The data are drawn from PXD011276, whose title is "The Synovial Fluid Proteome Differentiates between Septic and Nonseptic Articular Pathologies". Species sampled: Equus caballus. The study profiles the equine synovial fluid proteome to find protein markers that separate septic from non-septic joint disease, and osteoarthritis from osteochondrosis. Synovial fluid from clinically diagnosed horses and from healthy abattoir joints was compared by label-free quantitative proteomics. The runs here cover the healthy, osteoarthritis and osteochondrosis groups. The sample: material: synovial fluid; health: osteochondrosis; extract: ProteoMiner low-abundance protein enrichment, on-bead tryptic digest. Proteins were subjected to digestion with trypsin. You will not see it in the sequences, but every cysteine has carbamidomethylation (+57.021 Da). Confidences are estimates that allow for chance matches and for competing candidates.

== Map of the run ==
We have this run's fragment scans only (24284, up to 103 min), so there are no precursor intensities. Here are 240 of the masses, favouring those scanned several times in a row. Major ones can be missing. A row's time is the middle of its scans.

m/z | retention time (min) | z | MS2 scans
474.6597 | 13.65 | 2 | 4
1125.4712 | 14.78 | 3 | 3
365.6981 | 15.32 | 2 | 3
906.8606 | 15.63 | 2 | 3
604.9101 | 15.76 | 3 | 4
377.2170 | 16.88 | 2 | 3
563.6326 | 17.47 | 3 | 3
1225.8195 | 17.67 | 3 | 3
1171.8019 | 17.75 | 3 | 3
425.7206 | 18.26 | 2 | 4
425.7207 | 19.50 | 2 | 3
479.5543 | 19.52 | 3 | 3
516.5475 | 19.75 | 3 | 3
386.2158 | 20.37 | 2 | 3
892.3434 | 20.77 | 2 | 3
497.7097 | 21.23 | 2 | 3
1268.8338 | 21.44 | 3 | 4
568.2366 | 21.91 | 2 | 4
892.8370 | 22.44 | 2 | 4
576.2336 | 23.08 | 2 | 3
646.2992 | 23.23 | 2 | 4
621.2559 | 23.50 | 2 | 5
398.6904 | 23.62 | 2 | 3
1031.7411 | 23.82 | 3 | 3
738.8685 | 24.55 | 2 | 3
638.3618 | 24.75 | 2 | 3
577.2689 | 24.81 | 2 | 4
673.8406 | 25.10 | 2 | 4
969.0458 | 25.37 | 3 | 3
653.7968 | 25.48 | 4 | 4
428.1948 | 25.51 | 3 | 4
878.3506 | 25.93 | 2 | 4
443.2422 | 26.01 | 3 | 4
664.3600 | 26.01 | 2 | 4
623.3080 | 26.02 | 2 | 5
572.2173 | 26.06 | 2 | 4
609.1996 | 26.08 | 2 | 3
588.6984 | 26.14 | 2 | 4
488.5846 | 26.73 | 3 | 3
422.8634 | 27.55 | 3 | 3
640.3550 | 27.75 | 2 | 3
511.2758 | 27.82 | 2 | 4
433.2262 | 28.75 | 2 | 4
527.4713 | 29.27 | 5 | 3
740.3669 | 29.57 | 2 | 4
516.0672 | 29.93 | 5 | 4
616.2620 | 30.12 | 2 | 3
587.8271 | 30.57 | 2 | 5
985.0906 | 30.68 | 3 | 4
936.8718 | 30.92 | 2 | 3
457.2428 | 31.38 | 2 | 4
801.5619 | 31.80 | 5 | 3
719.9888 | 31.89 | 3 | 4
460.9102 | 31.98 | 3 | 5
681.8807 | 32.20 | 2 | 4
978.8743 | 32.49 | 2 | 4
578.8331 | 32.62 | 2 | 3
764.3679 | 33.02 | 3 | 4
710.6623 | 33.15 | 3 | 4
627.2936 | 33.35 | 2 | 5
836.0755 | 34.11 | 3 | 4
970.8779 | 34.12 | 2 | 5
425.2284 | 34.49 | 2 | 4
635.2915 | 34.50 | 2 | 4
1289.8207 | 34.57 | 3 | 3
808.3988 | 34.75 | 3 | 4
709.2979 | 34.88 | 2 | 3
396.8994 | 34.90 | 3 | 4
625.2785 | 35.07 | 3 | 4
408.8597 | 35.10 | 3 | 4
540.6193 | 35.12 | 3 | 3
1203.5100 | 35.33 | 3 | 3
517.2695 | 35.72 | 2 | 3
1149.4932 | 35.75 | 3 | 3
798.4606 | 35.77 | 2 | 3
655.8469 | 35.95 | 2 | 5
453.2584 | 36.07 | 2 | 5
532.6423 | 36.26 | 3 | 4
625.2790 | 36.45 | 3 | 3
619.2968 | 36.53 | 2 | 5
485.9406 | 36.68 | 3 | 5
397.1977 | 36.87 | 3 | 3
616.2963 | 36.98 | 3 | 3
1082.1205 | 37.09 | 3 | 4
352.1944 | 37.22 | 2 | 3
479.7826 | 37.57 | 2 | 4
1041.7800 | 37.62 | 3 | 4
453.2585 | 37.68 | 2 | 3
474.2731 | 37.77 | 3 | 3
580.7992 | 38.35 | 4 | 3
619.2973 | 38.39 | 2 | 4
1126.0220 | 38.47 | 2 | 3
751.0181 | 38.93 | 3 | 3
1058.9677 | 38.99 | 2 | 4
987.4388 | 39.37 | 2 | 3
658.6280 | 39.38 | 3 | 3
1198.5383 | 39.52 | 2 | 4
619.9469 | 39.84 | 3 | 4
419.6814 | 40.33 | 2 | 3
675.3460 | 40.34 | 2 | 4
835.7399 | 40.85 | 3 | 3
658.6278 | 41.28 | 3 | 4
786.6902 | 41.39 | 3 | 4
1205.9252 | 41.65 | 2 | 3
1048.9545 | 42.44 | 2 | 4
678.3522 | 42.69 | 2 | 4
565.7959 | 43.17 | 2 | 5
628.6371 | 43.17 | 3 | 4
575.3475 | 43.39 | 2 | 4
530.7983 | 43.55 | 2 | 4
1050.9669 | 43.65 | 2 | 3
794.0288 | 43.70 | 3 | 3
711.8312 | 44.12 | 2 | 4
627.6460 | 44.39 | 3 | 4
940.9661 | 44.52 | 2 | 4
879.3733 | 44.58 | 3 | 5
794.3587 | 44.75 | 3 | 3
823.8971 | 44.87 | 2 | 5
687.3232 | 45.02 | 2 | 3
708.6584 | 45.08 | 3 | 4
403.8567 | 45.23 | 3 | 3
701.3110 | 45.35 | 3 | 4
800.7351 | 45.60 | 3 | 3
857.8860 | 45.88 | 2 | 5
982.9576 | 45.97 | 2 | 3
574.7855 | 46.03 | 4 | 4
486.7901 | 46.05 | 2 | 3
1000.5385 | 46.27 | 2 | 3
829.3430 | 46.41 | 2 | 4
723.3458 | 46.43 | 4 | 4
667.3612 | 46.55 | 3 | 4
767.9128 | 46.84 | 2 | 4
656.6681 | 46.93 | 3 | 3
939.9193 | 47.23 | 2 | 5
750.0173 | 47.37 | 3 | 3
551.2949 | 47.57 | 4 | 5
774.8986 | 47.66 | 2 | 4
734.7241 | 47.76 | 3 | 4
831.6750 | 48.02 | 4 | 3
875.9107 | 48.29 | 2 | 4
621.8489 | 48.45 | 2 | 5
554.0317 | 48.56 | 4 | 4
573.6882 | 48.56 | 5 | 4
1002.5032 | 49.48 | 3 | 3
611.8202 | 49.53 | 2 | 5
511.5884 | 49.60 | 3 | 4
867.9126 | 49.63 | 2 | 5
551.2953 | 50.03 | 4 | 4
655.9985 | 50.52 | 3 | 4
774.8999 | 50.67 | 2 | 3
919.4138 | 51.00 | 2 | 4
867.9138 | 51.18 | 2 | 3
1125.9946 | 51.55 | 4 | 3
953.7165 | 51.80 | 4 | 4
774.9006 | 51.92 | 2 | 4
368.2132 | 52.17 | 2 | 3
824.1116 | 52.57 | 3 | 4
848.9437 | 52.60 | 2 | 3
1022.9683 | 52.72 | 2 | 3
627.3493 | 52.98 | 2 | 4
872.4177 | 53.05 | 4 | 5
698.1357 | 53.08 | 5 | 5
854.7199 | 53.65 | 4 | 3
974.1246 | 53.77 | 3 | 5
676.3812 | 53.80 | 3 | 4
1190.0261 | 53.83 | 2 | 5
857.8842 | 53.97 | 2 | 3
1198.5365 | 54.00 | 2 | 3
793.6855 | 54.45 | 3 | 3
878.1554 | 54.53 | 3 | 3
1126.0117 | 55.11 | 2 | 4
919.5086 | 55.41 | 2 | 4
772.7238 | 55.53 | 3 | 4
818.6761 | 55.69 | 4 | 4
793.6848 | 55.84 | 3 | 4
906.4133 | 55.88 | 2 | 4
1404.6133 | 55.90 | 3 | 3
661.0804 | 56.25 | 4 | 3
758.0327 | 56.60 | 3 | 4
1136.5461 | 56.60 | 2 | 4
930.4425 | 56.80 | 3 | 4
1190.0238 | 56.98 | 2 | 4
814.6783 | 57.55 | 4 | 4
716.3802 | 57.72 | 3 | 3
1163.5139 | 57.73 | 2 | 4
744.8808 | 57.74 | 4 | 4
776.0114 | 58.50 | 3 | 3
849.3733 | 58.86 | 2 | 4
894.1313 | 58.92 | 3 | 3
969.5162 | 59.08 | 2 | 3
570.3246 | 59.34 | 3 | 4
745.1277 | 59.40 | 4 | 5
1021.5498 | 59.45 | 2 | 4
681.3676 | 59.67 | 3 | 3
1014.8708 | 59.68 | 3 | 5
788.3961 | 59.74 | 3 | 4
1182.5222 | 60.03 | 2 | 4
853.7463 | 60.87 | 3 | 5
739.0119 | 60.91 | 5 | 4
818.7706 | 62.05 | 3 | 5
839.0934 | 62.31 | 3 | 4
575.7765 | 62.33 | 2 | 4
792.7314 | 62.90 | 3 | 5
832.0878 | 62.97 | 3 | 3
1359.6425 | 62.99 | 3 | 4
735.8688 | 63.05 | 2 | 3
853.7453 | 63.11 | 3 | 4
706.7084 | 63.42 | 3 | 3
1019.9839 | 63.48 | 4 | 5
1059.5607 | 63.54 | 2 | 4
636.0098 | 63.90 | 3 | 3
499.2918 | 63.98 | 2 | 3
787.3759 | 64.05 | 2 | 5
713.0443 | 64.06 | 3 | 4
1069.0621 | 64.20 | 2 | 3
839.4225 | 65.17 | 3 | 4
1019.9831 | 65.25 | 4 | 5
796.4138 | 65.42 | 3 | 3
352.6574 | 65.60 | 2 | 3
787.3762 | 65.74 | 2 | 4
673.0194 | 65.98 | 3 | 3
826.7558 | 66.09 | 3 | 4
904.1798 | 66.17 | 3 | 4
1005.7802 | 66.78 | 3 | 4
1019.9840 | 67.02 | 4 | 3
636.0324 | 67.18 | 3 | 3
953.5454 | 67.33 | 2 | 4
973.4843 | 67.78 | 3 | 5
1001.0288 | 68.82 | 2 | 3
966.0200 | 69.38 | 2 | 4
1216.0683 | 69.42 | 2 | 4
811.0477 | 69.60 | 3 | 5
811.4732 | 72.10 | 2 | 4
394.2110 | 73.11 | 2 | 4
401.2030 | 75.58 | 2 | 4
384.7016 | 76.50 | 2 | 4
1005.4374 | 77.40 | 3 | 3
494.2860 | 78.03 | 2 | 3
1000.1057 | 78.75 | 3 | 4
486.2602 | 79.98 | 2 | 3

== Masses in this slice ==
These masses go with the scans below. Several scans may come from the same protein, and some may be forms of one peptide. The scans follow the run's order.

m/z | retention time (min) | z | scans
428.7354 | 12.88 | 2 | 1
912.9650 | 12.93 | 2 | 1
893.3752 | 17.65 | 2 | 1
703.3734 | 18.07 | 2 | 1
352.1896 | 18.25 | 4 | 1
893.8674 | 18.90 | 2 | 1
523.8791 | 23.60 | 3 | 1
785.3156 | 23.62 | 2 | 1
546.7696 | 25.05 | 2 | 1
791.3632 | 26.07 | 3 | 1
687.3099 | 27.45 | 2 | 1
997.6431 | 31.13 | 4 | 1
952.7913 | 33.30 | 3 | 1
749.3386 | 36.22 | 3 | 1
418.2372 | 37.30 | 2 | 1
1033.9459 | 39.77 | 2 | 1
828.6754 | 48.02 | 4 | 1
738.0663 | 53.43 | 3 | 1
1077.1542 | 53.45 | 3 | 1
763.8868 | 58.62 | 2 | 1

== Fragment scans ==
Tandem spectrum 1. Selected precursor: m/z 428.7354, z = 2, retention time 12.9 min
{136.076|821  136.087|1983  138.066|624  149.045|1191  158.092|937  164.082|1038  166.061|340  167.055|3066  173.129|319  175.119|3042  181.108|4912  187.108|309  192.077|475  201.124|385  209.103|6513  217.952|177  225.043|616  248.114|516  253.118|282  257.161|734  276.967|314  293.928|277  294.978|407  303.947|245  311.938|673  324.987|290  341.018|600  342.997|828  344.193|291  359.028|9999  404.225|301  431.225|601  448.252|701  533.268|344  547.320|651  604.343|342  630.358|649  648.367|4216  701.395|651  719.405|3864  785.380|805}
Possible peptides:
* HATVSSVR | confident
Peaks accounted for: 158.09 = y1-NH3, 173.13 = int(TV-CO), 175.12 = y1, 181.11 = a2, 187.11 = int(VS), 201.12 = int(TV), 209.10 = b2, 257.16 = y2-NH3, 344.19 = y3-NH3, 431.23 = y4-NH3, 448.25 = y4, 547.32 = y5, 630.36 = y6-H2O, 648.37 = y6, 701.40 = y7-H2O, 719.41 = y7

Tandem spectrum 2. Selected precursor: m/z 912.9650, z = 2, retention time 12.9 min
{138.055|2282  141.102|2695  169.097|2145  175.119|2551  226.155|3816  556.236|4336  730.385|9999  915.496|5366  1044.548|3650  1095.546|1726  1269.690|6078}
Possible peptides:
* APSGENPKEGKPQAGTTR | probable
Peaks accounted for: 141.10 = a2, 169.10 = b2, 175.12 = y1, 226.16 = int(PK), 556.24 = b6, 730.39 = y7, 915.50 = y9, 1044.55 = y10, 1095.55 = b11, 1269.69 = y12

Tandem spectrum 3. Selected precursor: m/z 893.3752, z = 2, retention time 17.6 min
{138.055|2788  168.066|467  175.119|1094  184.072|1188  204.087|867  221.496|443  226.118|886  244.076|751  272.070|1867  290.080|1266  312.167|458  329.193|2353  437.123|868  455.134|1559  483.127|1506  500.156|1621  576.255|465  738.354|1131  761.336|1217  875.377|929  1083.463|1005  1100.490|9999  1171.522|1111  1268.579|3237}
Possible peptides:
* ECNNPAPQNGGASCPGR | confident
Peaks accounted for: 175.12 = y1, 226.12 = int(PQ), 272.07 = b2-H2O, 290.08 = b2, 312.17 = y3-NH3, 329.19 = y3, 500.16 = b4-H2O, 576.26 = y5, 761.34 = y8, 875.38 = y9, 1083.46 = y11-NH3, 1100.49 = y11, 1171.52 = y12, 1268.58 = y13

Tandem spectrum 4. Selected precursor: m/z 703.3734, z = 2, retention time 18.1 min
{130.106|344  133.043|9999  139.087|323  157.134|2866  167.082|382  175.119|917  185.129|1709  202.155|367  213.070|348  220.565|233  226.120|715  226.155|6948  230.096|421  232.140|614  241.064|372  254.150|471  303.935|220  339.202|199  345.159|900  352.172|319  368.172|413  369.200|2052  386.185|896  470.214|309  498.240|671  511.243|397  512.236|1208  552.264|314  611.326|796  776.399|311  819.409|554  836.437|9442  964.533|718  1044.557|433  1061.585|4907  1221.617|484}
Possible peptides:
* ALCPKPQIEHGR | confident
Peaks accounted for: 133.04 = imm(C(cam)), 157.13 = a2, 175.12 = y1, 185.13 = b2, 226.12 = int(PQ), 226.16 = int(PK), 232.14 = y2, 339.20 = int(PQI), 345.16 = b3, 352.17 = y3-NH3, 369.20 = y3, 386.19 = int(CPK), 498.24 = y4, 611.33 = y5, 819.41 = y7-NH3, 836.44 = y7, 964.53 = y8, 1044.56 = y9-NH3, 1061.59 = y9, 1221.62 = y10

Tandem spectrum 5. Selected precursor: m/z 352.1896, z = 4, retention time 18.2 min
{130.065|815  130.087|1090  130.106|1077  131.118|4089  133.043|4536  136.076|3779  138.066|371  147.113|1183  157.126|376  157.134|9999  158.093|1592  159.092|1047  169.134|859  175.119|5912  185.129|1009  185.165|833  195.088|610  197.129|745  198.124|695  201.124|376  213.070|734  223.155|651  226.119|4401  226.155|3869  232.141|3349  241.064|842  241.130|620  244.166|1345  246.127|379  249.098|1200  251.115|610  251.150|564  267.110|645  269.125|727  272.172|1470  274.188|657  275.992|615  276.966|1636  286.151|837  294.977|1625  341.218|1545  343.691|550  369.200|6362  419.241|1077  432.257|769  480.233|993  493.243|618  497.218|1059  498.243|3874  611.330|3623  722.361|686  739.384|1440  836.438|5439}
The same neutral mass as scan 4, in a different charge state and at about the same time. Recurring here: scan 4's b2, y1, y2, y3, y4, y5 and y7.
Possible peptides:
* ALCPKPQIEHGR | confident
Peaks accounted for: 133.04 = imm(C(cam)), 157.13 = a2, 158.09 = y1-NH3, 175.12 = y1, 185.13 = b2, 195.09 = int(HG), 198.12 = int(PQ-CO), 226.12 = int(PQ), 226.16 = int(PK), 232.14 = y2, 249.10 = int(EH-H2O), 267.11 = int(EH), 369.20 = y3, 480.23 = y4-H2O, 498.24 = y4, 611.33 = y5, 722.36 = y6-NH3, 739.38 = y6, 836.44 = y7

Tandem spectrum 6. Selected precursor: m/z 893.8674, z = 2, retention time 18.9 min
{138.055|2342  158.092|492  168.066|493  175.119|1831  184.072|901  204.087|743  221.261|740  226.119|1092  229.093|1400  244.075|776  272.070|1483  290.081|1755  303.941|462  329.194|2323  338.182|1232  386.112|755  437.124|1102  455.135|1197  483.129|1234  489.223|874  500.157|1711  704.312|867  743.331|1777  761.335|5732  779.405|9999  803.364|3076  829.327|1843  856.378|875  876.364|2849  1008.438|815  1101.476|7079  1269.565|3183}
Relative to scan 3, the neutral mass is about 0.98 Da heavier. The peaks in common include that scan's b2, y1, y3 and y8. Shifted by that mass: that scan's y9 to 876.36, y11 to 1101.48, y13 to 1269.57.
Possible peptides:
* ECNNPAPQN(deam)GGASCPGR | confident
Peaks accounted for: 158.09 = y1-NH3, 175.12 = y1, 226.12 = int(PQ), 229.09 = int(NN), 272.07 = b2-H2O, 290.08 = b2, 329.19 = y3, 386.11 = b3-H2O, 489.22 = y4, 500.16 = b4-H2O, 704.31 = y7, 743.33 = y8-H2O, 761.34 = y8, 876.36 = y9, 1101.48 = y11, 1269.57 = y13

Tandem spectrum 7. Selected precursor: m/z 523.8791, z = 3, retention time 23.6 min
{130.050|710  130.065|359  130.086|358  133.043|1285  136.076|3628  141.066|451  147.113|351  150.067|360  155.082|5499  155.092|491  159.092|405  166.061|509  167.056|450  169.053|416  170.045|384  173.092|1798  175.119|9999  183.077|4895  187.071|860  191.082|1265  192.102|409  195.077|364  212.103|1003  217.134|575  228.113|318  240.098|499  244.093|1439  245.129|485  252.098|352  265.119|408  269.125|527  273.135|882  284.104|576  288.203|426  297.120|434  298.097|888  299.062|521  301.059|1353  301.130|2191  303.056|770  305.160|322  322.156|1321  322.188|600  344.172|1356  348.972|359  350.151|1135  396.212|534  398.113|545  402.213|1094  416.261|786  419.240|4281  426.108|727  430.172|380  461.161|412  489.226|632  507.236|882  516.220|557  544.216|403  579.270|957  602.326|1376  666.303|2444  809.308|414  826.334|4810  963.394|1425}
Possible peptides:
* EAGGEYHCSCPFR | confident
Peaks accounted for: 133.04 = imm(C(cam)), 136.08 = imm(Y), 173.09 = a2, 175.12 = y1, 183.08 = b2-H2O, 187.07 = int(GE), 217.13 = int(PF-CO), 240.10 = b3-H2O, 244.09 = int(GGE), 245.13 = int(PF), 273.14 = int(YH-CO), 297.12 = b4-H2O, 298.10 = int(HC), 301.13 = int(YH), 305.16 = y2-NH3, 322.19 = y2, 402.21 = y3-NH3, 419.24 = y3, 430.17 = int(EYH), 461.16 = int(YHC), 579.27 = y4, 666.30 = y5, 809.31 = y6-NH3, 826.33 = y6, 963.39 = y7

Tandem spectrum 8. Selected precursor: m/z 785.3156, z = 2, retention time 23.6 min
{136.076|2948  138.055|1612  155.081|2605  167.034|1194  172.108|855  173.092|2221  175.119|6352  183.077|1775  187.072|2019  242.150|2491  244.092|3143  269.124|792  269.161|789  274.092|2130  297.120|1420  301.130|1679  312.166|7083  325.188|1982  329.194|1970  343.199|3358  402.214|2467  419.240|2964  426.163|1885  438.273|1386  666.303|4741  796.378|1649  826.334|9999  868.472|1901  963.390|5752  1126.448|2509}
The same neutral mass as scan 7, at another charge and at about the same time. Recurring here: scan 7's y1, y3, y5, y6 and y7.
Possible peptides:
* EAGGEYHCSCPFR | confident
Peaks accounted for: 136.08 = imm(Y), 173.09 = a2, 175.12 = y1, 183.08 = b2-H2O, 187.07 = int(GE), 244.09 = int(GGE), 297.12 = b4-H2O, 301.13 = int(YH), 402.21 = y3-NH3, 419.24 = y3, 426.16 = b5-H2O, 666.30 = y5, 826.33 = y6, 963.39 = y7, 1126.45 = y8

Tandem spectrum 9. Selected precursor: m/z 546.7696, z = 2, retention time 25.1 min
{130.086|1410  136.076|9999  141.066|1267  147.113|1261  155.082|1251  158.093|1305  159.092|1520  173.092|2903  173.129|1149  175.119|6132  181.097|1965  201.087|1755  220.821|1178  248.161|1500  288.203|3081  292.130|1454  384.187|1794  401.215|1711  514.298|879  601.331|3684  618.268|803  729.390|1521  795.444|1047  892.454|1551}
Possible peptides:
* AEYQSLPER | confident
Peaks accounted for: 136.08 = imm(Y), 158.09 = y1-NH3, 173.09 = a2, 175.12 = y1, 201.09 = b2, 292.13 = int(YQ), 384.19 = y3-NH3, 401.22 = y3, 514.30 = y4, 601.33 = y5, 729.39 = y6, 892.45 = y7

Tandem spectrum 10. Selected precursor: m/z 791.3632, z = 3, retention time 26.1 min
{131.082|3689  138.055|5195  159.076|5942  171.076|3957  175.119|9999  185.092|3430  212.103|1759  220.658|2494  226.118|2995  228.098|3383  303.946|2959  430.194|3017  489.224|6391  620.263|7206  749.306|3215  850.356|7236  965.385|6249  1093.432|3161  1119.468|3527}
Possible peptides:
* GTSTTPGRPNPGGVQDTEMGPCR | probable
Peaks accounted for: 131.08 = a2, 159.08 = b2, 175.12 = y1, 212.10 = int(PN), 228.10 = b3-H2O, 430.19 = b5-H2O, 489.22 = y4, 620.26 = y5, 749.31 = y6, 850.36 = y7, 965.39 = y8, 1093.43 = y9

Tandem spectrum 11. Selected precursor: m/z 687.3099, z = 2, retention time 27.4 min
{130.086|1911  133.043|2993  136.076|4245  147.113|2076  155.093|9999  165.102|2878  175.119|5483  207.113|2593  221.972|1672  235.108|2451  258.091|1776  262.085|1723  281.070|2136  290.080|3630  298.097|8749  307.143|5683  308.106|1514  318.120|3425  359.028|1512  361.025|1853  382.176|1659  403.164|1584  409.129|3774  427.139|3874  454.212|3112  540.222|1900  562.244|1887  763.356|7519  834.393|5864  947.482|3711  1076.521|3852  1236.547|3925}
Possible peptides:
* HCEIAPSPCFR | confident
Peaks accounted for: 133.04 = imm(C(cam)), 175.12 = y1, 258.09 = int(PC), 262.09 = int(CE-CO), 290.08 = int(CE), 298.10 = b2, 308.11 = int(CF), 403.16 = int(CEI), 409.13 = b3-H2O, 427.14 = b3, 540.22 = b4, 562.24 = y4-NH3, 763.36 = y6, 834.39 = y7, 947.48 = y8, 1076.52 = y9, 1236.55 = y10

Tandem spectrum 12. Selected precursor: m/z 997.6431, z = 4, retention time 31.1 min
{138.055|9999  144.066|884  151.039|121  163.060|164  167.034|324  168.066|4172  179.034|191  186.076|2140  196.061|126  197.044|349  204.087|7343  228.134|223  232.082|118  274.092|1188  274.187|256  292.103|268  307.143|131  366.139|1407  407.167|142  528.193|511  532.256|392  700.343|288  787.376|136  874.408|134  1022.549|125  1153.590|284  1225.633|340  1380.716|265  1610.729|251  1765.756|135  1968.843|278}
Possible peptides:
* LSCNSSGWSSPAPQCK carrying about 2222 Da of N-glycan of unsettled composition | probable
Peaks accounted for: 138.06 = HexNAc fragment, 144.07 = HexNAc fragment, 168.07 = HexNAc-2H2O, 186.08 = HexNAc-H2O, 204.09 = HexNAc, 274.09 = NeuAc-H2O, 292.10 = NeuAc, 307.14 = y2, 366.14 = HexHexNAc, 528.19 = Hex2HexNAc, 532.26 = y4, 700.34 = y6, 787.38 = y7, 874.41 = y8, 1765.76 = Y0, 1968.84 = Y1

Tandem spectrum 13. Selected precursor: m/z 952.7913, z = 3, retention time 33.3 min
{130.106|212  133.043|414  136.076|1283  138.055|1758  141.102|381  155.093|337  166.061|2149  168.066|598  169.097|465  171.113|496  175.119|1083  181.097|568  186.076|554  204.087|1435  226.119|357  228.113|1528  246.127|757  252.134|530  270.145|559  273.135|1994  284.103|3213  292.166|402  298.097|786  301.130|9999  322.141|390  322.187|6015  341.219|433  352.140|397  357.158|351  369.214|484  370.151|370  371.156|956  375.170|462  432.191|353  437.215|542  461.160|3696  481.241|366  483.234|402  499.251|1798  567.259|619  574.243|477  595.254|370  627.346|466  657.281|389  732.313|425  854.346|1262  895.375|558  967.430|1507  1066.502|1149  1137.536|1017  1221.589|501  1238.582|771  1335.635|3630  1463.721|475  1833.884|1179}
Possible peptides:
* YHCLTGYKPASDKPTAVICQEDFR | confident
Peaks accounted for: 133.04 = imm(C(cam)), 136.08 = imm(Y), 141.10 = int(PA-CO), 169.10 = int(PA), 171.11 = int(AV), 175.12 = y1, 252.13 = int(PTA-H2O), 270.15 = int(PTA), 273.14 = a2, 292.17 = int(YK), 298.10 = int(HC), 301.13 = b2, 322.14 = int(TGY), 322.19 = y2, 357.16 = int(CLT-H2O), 369.21 = int(PTAV), 371.16 = int(PASD), 375.17 = int(CLT), 432.19 = int(CLTG), 437.22 = y3, 461.16 = b3, 499.25 = int(PASDK), 574.24 = b4, 657.28 = b5-H2O, 732.31 = b6, 854.35 = y6, 895.38 = b7, 967.43 = y7, 1066.50 = y8, 1137.54 = y9, 1238.58 = y10, 1335.64 = y11, 1463.72 = y12, 1833.88 = y16

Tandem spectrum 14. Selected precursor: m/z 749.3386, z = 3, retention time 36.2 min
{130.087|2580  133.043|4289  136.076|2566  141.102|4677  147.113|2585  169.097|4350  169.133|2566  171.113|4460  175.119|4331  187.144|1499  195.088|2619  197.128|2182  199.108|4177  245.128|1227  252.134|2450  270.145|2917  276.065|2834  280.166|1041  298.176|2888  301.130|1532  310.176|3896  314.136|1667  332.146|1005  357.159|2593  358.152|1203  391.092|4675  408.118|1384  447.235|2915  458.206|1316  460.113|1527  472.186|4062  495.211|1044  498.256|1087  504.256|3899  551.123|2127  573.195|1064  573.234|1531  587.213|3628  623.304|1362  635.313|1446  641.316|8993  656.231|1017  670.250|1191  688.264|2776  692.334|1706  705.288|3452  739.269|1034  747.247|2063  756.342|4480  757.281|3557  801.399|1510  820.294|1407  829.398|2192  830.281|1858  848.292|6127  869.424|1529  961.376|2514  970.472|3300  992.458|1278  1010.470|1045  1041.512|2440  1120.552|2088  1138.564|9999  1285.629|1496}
Possible peptides:
* TPVCDDCIFPATIDHGHYK | confident
Peaks accounted for: 130.09 = y1-NH3, 133.04 = imm(C(cam)), 136.08 = imm(Y), 141.10 = int(PA-CO), 147.11 = y1, 169.10 = int(PA), 169.13 = int(PV-CO), 171.11 = a2, 195.09 = int(HG), 197.13 = int(PV), 199.11 = b2, 245.13 = int(FP), 252.13 = int(PAT-H2O), 270.15 = int(PAT), 276.07 = int(CD), 280.17 = b3-H2O, 298.18 = b3, 301.13 = int(HY), 310.18 = y2, 332.15 = int(HGH), 357.16 = int(PVC), 358.15 = int(GHY), 391.09 = int(CDD), 447.24 = y3, 458.21 = b4, 472.19 = int(PVCD), 495.21 = int(HGHY), 498.26 = int(PATID), 504.26 = y4, 551.12 = int(CDDC), 573.23 = b5, 587.21 = int(PVCDD), 635.31 = int(PATIDH), 641.32 = y5, 670.25 = b6-H2O, 688.26 = b6, 747.25 = int(PVCDDC), 756.34 = y6, 820.29 = a7, 830.28 = b7-H2O, 848.29 = b7, 869.42 = y7, 961.38 = b8, 970.47 = y8, 1041.51 = y9, 1120.55 = y10-H2O, 1138.56 = y10, 1285.63 = y11

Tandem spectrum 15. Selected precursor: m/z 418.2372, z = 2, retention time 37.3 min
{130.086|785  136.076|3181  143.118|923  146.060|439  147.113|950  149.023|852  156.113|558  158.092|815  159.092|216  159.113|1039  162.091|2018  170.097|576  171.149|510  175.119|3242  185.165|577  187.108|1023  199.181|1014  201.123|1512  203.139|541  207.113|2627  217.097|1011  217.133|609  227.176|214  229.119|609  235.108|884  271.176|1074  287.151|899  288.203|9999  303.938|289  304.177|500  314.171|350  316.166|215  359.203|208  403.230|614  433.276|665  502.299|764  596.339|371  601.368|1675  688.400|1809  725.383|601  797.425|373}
Possible peptides:
* FSVVDIR | confident
Peaks accounted for: 158.09 = y1-NH3, 159.11 = int(SV-CO), 175.12 = y1, 187.11 = int(SV), 201.12 = int(DI-CO), 207.11 = a2, 217.10 = b2-H2O, 229.12 = int(DI), 235.11 = b2, 271.18 = y2-NH3, 288.20 = y2, 314.17 = int(VVD), 316.17 = b3-H2O, 403.23 = y3, 502.30 = y4, 601.37 = y5, 688.40 = y6

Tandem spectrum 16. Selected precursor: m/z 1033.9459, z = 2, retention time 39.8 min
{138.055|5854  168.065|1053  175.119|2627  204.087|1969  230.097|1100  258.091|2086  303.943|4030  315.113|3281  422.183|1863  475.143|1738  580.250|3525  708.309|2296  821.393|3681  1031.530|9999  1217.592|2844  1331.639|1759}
Possible peptides:
* CGPCFNNGEPILQGTSCR | confident
Peaks accounted for: 175.12 = y1, 230.10 = int(PC-CO), 258.09 = int(PC), 315.11 = b3, 422.18 = y3, 475.14 = b4, 580.25 = y5, 708.31 = y6, 821.39 = y7, 1031.53 = y9, 1217.59 = y11, 1331.64 = y12

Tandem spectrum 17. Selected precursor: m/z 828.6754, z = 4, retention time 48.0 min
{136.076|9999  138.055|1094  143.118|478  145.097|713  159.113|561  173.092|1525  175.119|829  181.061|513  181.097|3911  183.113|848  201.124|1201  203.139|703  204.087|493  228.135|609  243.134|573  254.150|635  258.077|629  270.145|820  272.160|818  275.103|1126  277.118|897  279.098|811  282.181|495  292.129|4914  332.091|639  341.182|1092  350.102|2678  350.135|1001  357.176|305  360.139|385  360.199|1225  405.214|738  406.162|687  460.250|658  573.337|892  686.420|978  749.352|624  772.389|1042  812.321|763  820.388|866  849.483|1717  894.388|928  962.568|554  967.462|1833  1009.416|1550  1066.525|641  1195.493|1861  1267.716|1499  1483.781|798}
Possible peptides:
* YQLSVTAVQSAEGDQLHSEPAHLYIITSPR as its M+1 isotope | probable
Peaks accounted for: 136.08 = imm(Y), 145.10 = int(TA-CO), 173.09 = int(TA), 175.12 = y1, 183.11 = int(LS-H2O), 201.12 = int(LS), 228.14 = int(VQ), 254.15 = int(VTA-H2O), 272.16 = int(VTA), 275.10 = b2-NH3, 292.13 = b2, 357.18 = int(DQL), 405.21 = b3, 460.25 = y4, 573.34 = y5, 686.42 = y6, 849.48 = y7, 962.57 = y8, 1267.72 = y11, 1483.78 = y13

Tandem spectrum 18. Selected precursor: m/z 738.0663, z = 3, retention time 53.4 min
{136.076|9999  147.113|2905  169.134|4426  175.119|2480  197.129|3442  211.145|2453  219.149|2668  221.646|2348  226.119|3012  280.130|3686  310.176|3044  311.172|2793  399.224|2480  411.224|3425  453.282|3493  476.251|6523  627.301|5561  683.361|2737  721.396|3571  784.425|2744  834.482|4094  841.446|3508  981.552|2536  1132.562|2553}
Possible peptides:
* KPQVPNGIFVSGFGPLYTYK | confident
Peaks accounted for: 136.08 = imm(Y), 147.11 = y1, 169.13 = int(VP-CO), 197.13 = int(VP), 211.15 = int(PL), 226.12 = int(PQ), 310.18 = y2, 311.17 = int(VPN), 411.22 = y3, 453.28 = b4, 721.40 = b7, 784.43 = y6, 834.48 = b8, 841.45 = y7, 981.55 = b9, 1132.56 = y10

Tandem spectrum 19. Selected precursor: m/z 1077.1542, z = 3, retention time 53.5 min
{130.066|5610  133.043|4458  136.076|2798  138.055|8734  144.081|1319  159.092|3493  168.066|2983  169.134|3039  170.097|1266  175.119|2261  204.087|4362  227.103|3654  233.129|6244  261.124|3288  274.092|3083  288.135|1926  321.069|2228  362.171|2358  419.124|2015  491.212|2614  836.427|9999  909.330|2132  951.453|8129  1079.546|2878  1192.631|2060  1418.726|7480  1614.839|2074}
Possible peptides:
* WTPYTECEEVCCPVPELKN(deam)GEIFSQR | probable
Peaks accounted for: 133.04 = imm(C(cam)), 136.08 = imm(Y), 159.09 = imm(W), 175.12 = y1, 227.10 = int(PE), 233.13 = int(PY-CO), 261.12 = int(PY), 288.14 = b2, 321.07 = int(CC), 362.17 = int(TPY), 419.12 = int(ECE), 491.21 = int(PYTE), 836.43 = y7, 951.45 = y8, 1079.55 = y9, 1192.63 = y10, 1418.73 = y12, 1614.84 = y14

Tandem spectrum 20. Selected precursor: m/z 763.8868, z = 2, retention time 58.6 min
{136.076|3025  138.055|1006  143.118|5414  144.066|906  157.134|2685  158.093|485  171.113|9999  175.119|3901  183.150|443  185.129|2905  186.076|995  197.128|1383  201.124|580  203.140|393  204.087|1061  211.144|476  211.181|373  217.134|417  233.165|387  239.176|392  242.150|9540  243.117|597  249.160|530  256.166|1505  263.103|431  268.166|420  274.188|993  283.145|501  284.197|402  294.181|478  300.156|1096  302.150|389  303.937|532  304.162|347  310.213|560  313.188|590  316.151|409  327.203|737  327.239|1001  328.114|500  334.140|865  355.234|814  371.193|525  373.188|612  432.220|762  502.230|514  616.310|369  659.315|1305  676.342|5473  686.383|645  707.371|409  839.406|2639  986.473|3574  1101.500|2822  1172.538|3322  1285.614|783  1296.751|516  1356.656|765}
Possible peptides:
* AVALADFYPFGAER | confident
Peaks accounted for: 136.08 = imm(Y), 143.12 = a2, 157.13 = int(AL-CO), 158.09 = y1-NH3, 171.11 = b2, 175.12 = y1, 185.13 = int(AL), 242.15 = b3, 256.17 = int(ALA), 263.10 = int(DF), 284.20 = int(VAL), 300.16 = int(LAD), 302.15 = int(PFG), 304.16 = y2, 327.24 = a4, 334.14 = int(ADF), 355.23 = b4, 371.19 = int(ALAD), 373.19 = int(PFGA), 432.22 = y4, 502.23 = int(PFGAE), 659.32 = y6-NH3, 676.34 = y6, 839.41 = y7, 986.47 = y8, 1101.50 = y9, 1172.54 = y10, 1285.61 = y11, 1356.66 = y12

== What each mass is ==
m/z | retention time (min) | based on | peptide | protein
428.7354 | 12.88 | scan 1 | HATVSSVR | SNED1
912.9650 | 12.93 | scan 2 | APSGENPKEGKPQAGTTR | IGFBP6
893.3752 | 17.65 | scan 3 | ECNNPAPQNGGASCPGR | C8A
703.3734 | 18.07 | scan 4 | ALCPKPQIEHGR | C4BPA
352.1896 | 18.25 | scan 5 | ALCPKPQIEHGR | C4BPA
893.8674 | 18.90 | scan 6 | ECNNPAPQN(deam)GGASCPGR | C8A
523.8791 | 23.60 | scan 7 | EAGGEYHCSCPFR | SNED1
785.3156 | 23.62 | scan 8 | EAGGEYHCSCPFR | SNED1
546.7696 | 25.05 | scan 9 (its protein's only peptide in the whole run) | AEYQSLPER | PKDCC (rests on one peptide)
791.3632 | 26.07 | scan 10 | GTSTTPGRPNPGGVQDTEMGPCR | IGFBP6
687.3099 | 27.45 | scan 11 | HCEIAPSPCFR | SNED1
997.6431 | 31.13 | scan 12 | LSCNSSGWSSPAPQCK with an N-glycan of about 2222 Da, composition not settled | C4BPA
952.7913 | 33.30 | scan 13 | YHCLTGYKPASDKPTAVICQEDFR | C4BPA
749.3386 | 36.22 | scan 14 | TPVCDDCIFPATIDHGHYK | C4BPA
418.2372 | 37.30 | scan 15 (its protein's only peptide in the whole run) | FSVVDIR | TRIM45 (rests on one peptide)
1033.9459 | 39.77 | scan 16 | CGPCFNNGEPILQGTSCR | C8A
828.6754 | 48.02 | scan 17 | YQLSVTAVQSAEGDQLHSEPAHLYIITSPR as its M+1 isotope | SNED1
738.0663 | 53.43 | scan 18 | KPQVPNGIFVSGFGPLYTYK | C4BPA
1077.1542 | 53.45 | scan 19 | WTPYTECEEVCCPVPELKN(deam)GEIFSQR | C4BPA
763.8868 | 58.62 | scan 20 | AVALADFYPFGAER | SNED1

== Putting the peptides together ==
- Scans 1, 7, 8, 11, 17 and 20: 5 peptides of Sushi, nidogen and EGF-like domain-containing protein 1 (SNED1, F6RXB8). These scans cover residues 25-38, 604-616, 660-670, 1039-1046 and 1177-1206 of its 1421 residues.
- Scans 2 and 10: 2 peptides of Insulin-like growth factor-binding protein 6 (IGFBP6, A0A9L0RQ35). These scans cover residues 138-155 and 169-191 of its 267 residues.
- Scans 3, 6 and 16: 2 peptides of Complement C8 alpha chain (C8A, A0A5F5PQS3). These scans cover residues 504-521 and 566-582 of its 589 residues.
- Scans 4, 5, 12, 13, 14, 18 and 19: 6 peptides of Complement component 4 binding protein alpha (C4BPA, A0A3Q2HVB6). These scans cover residues 359-378, 450-499, 539-557 and 583-610 of its 714 residues.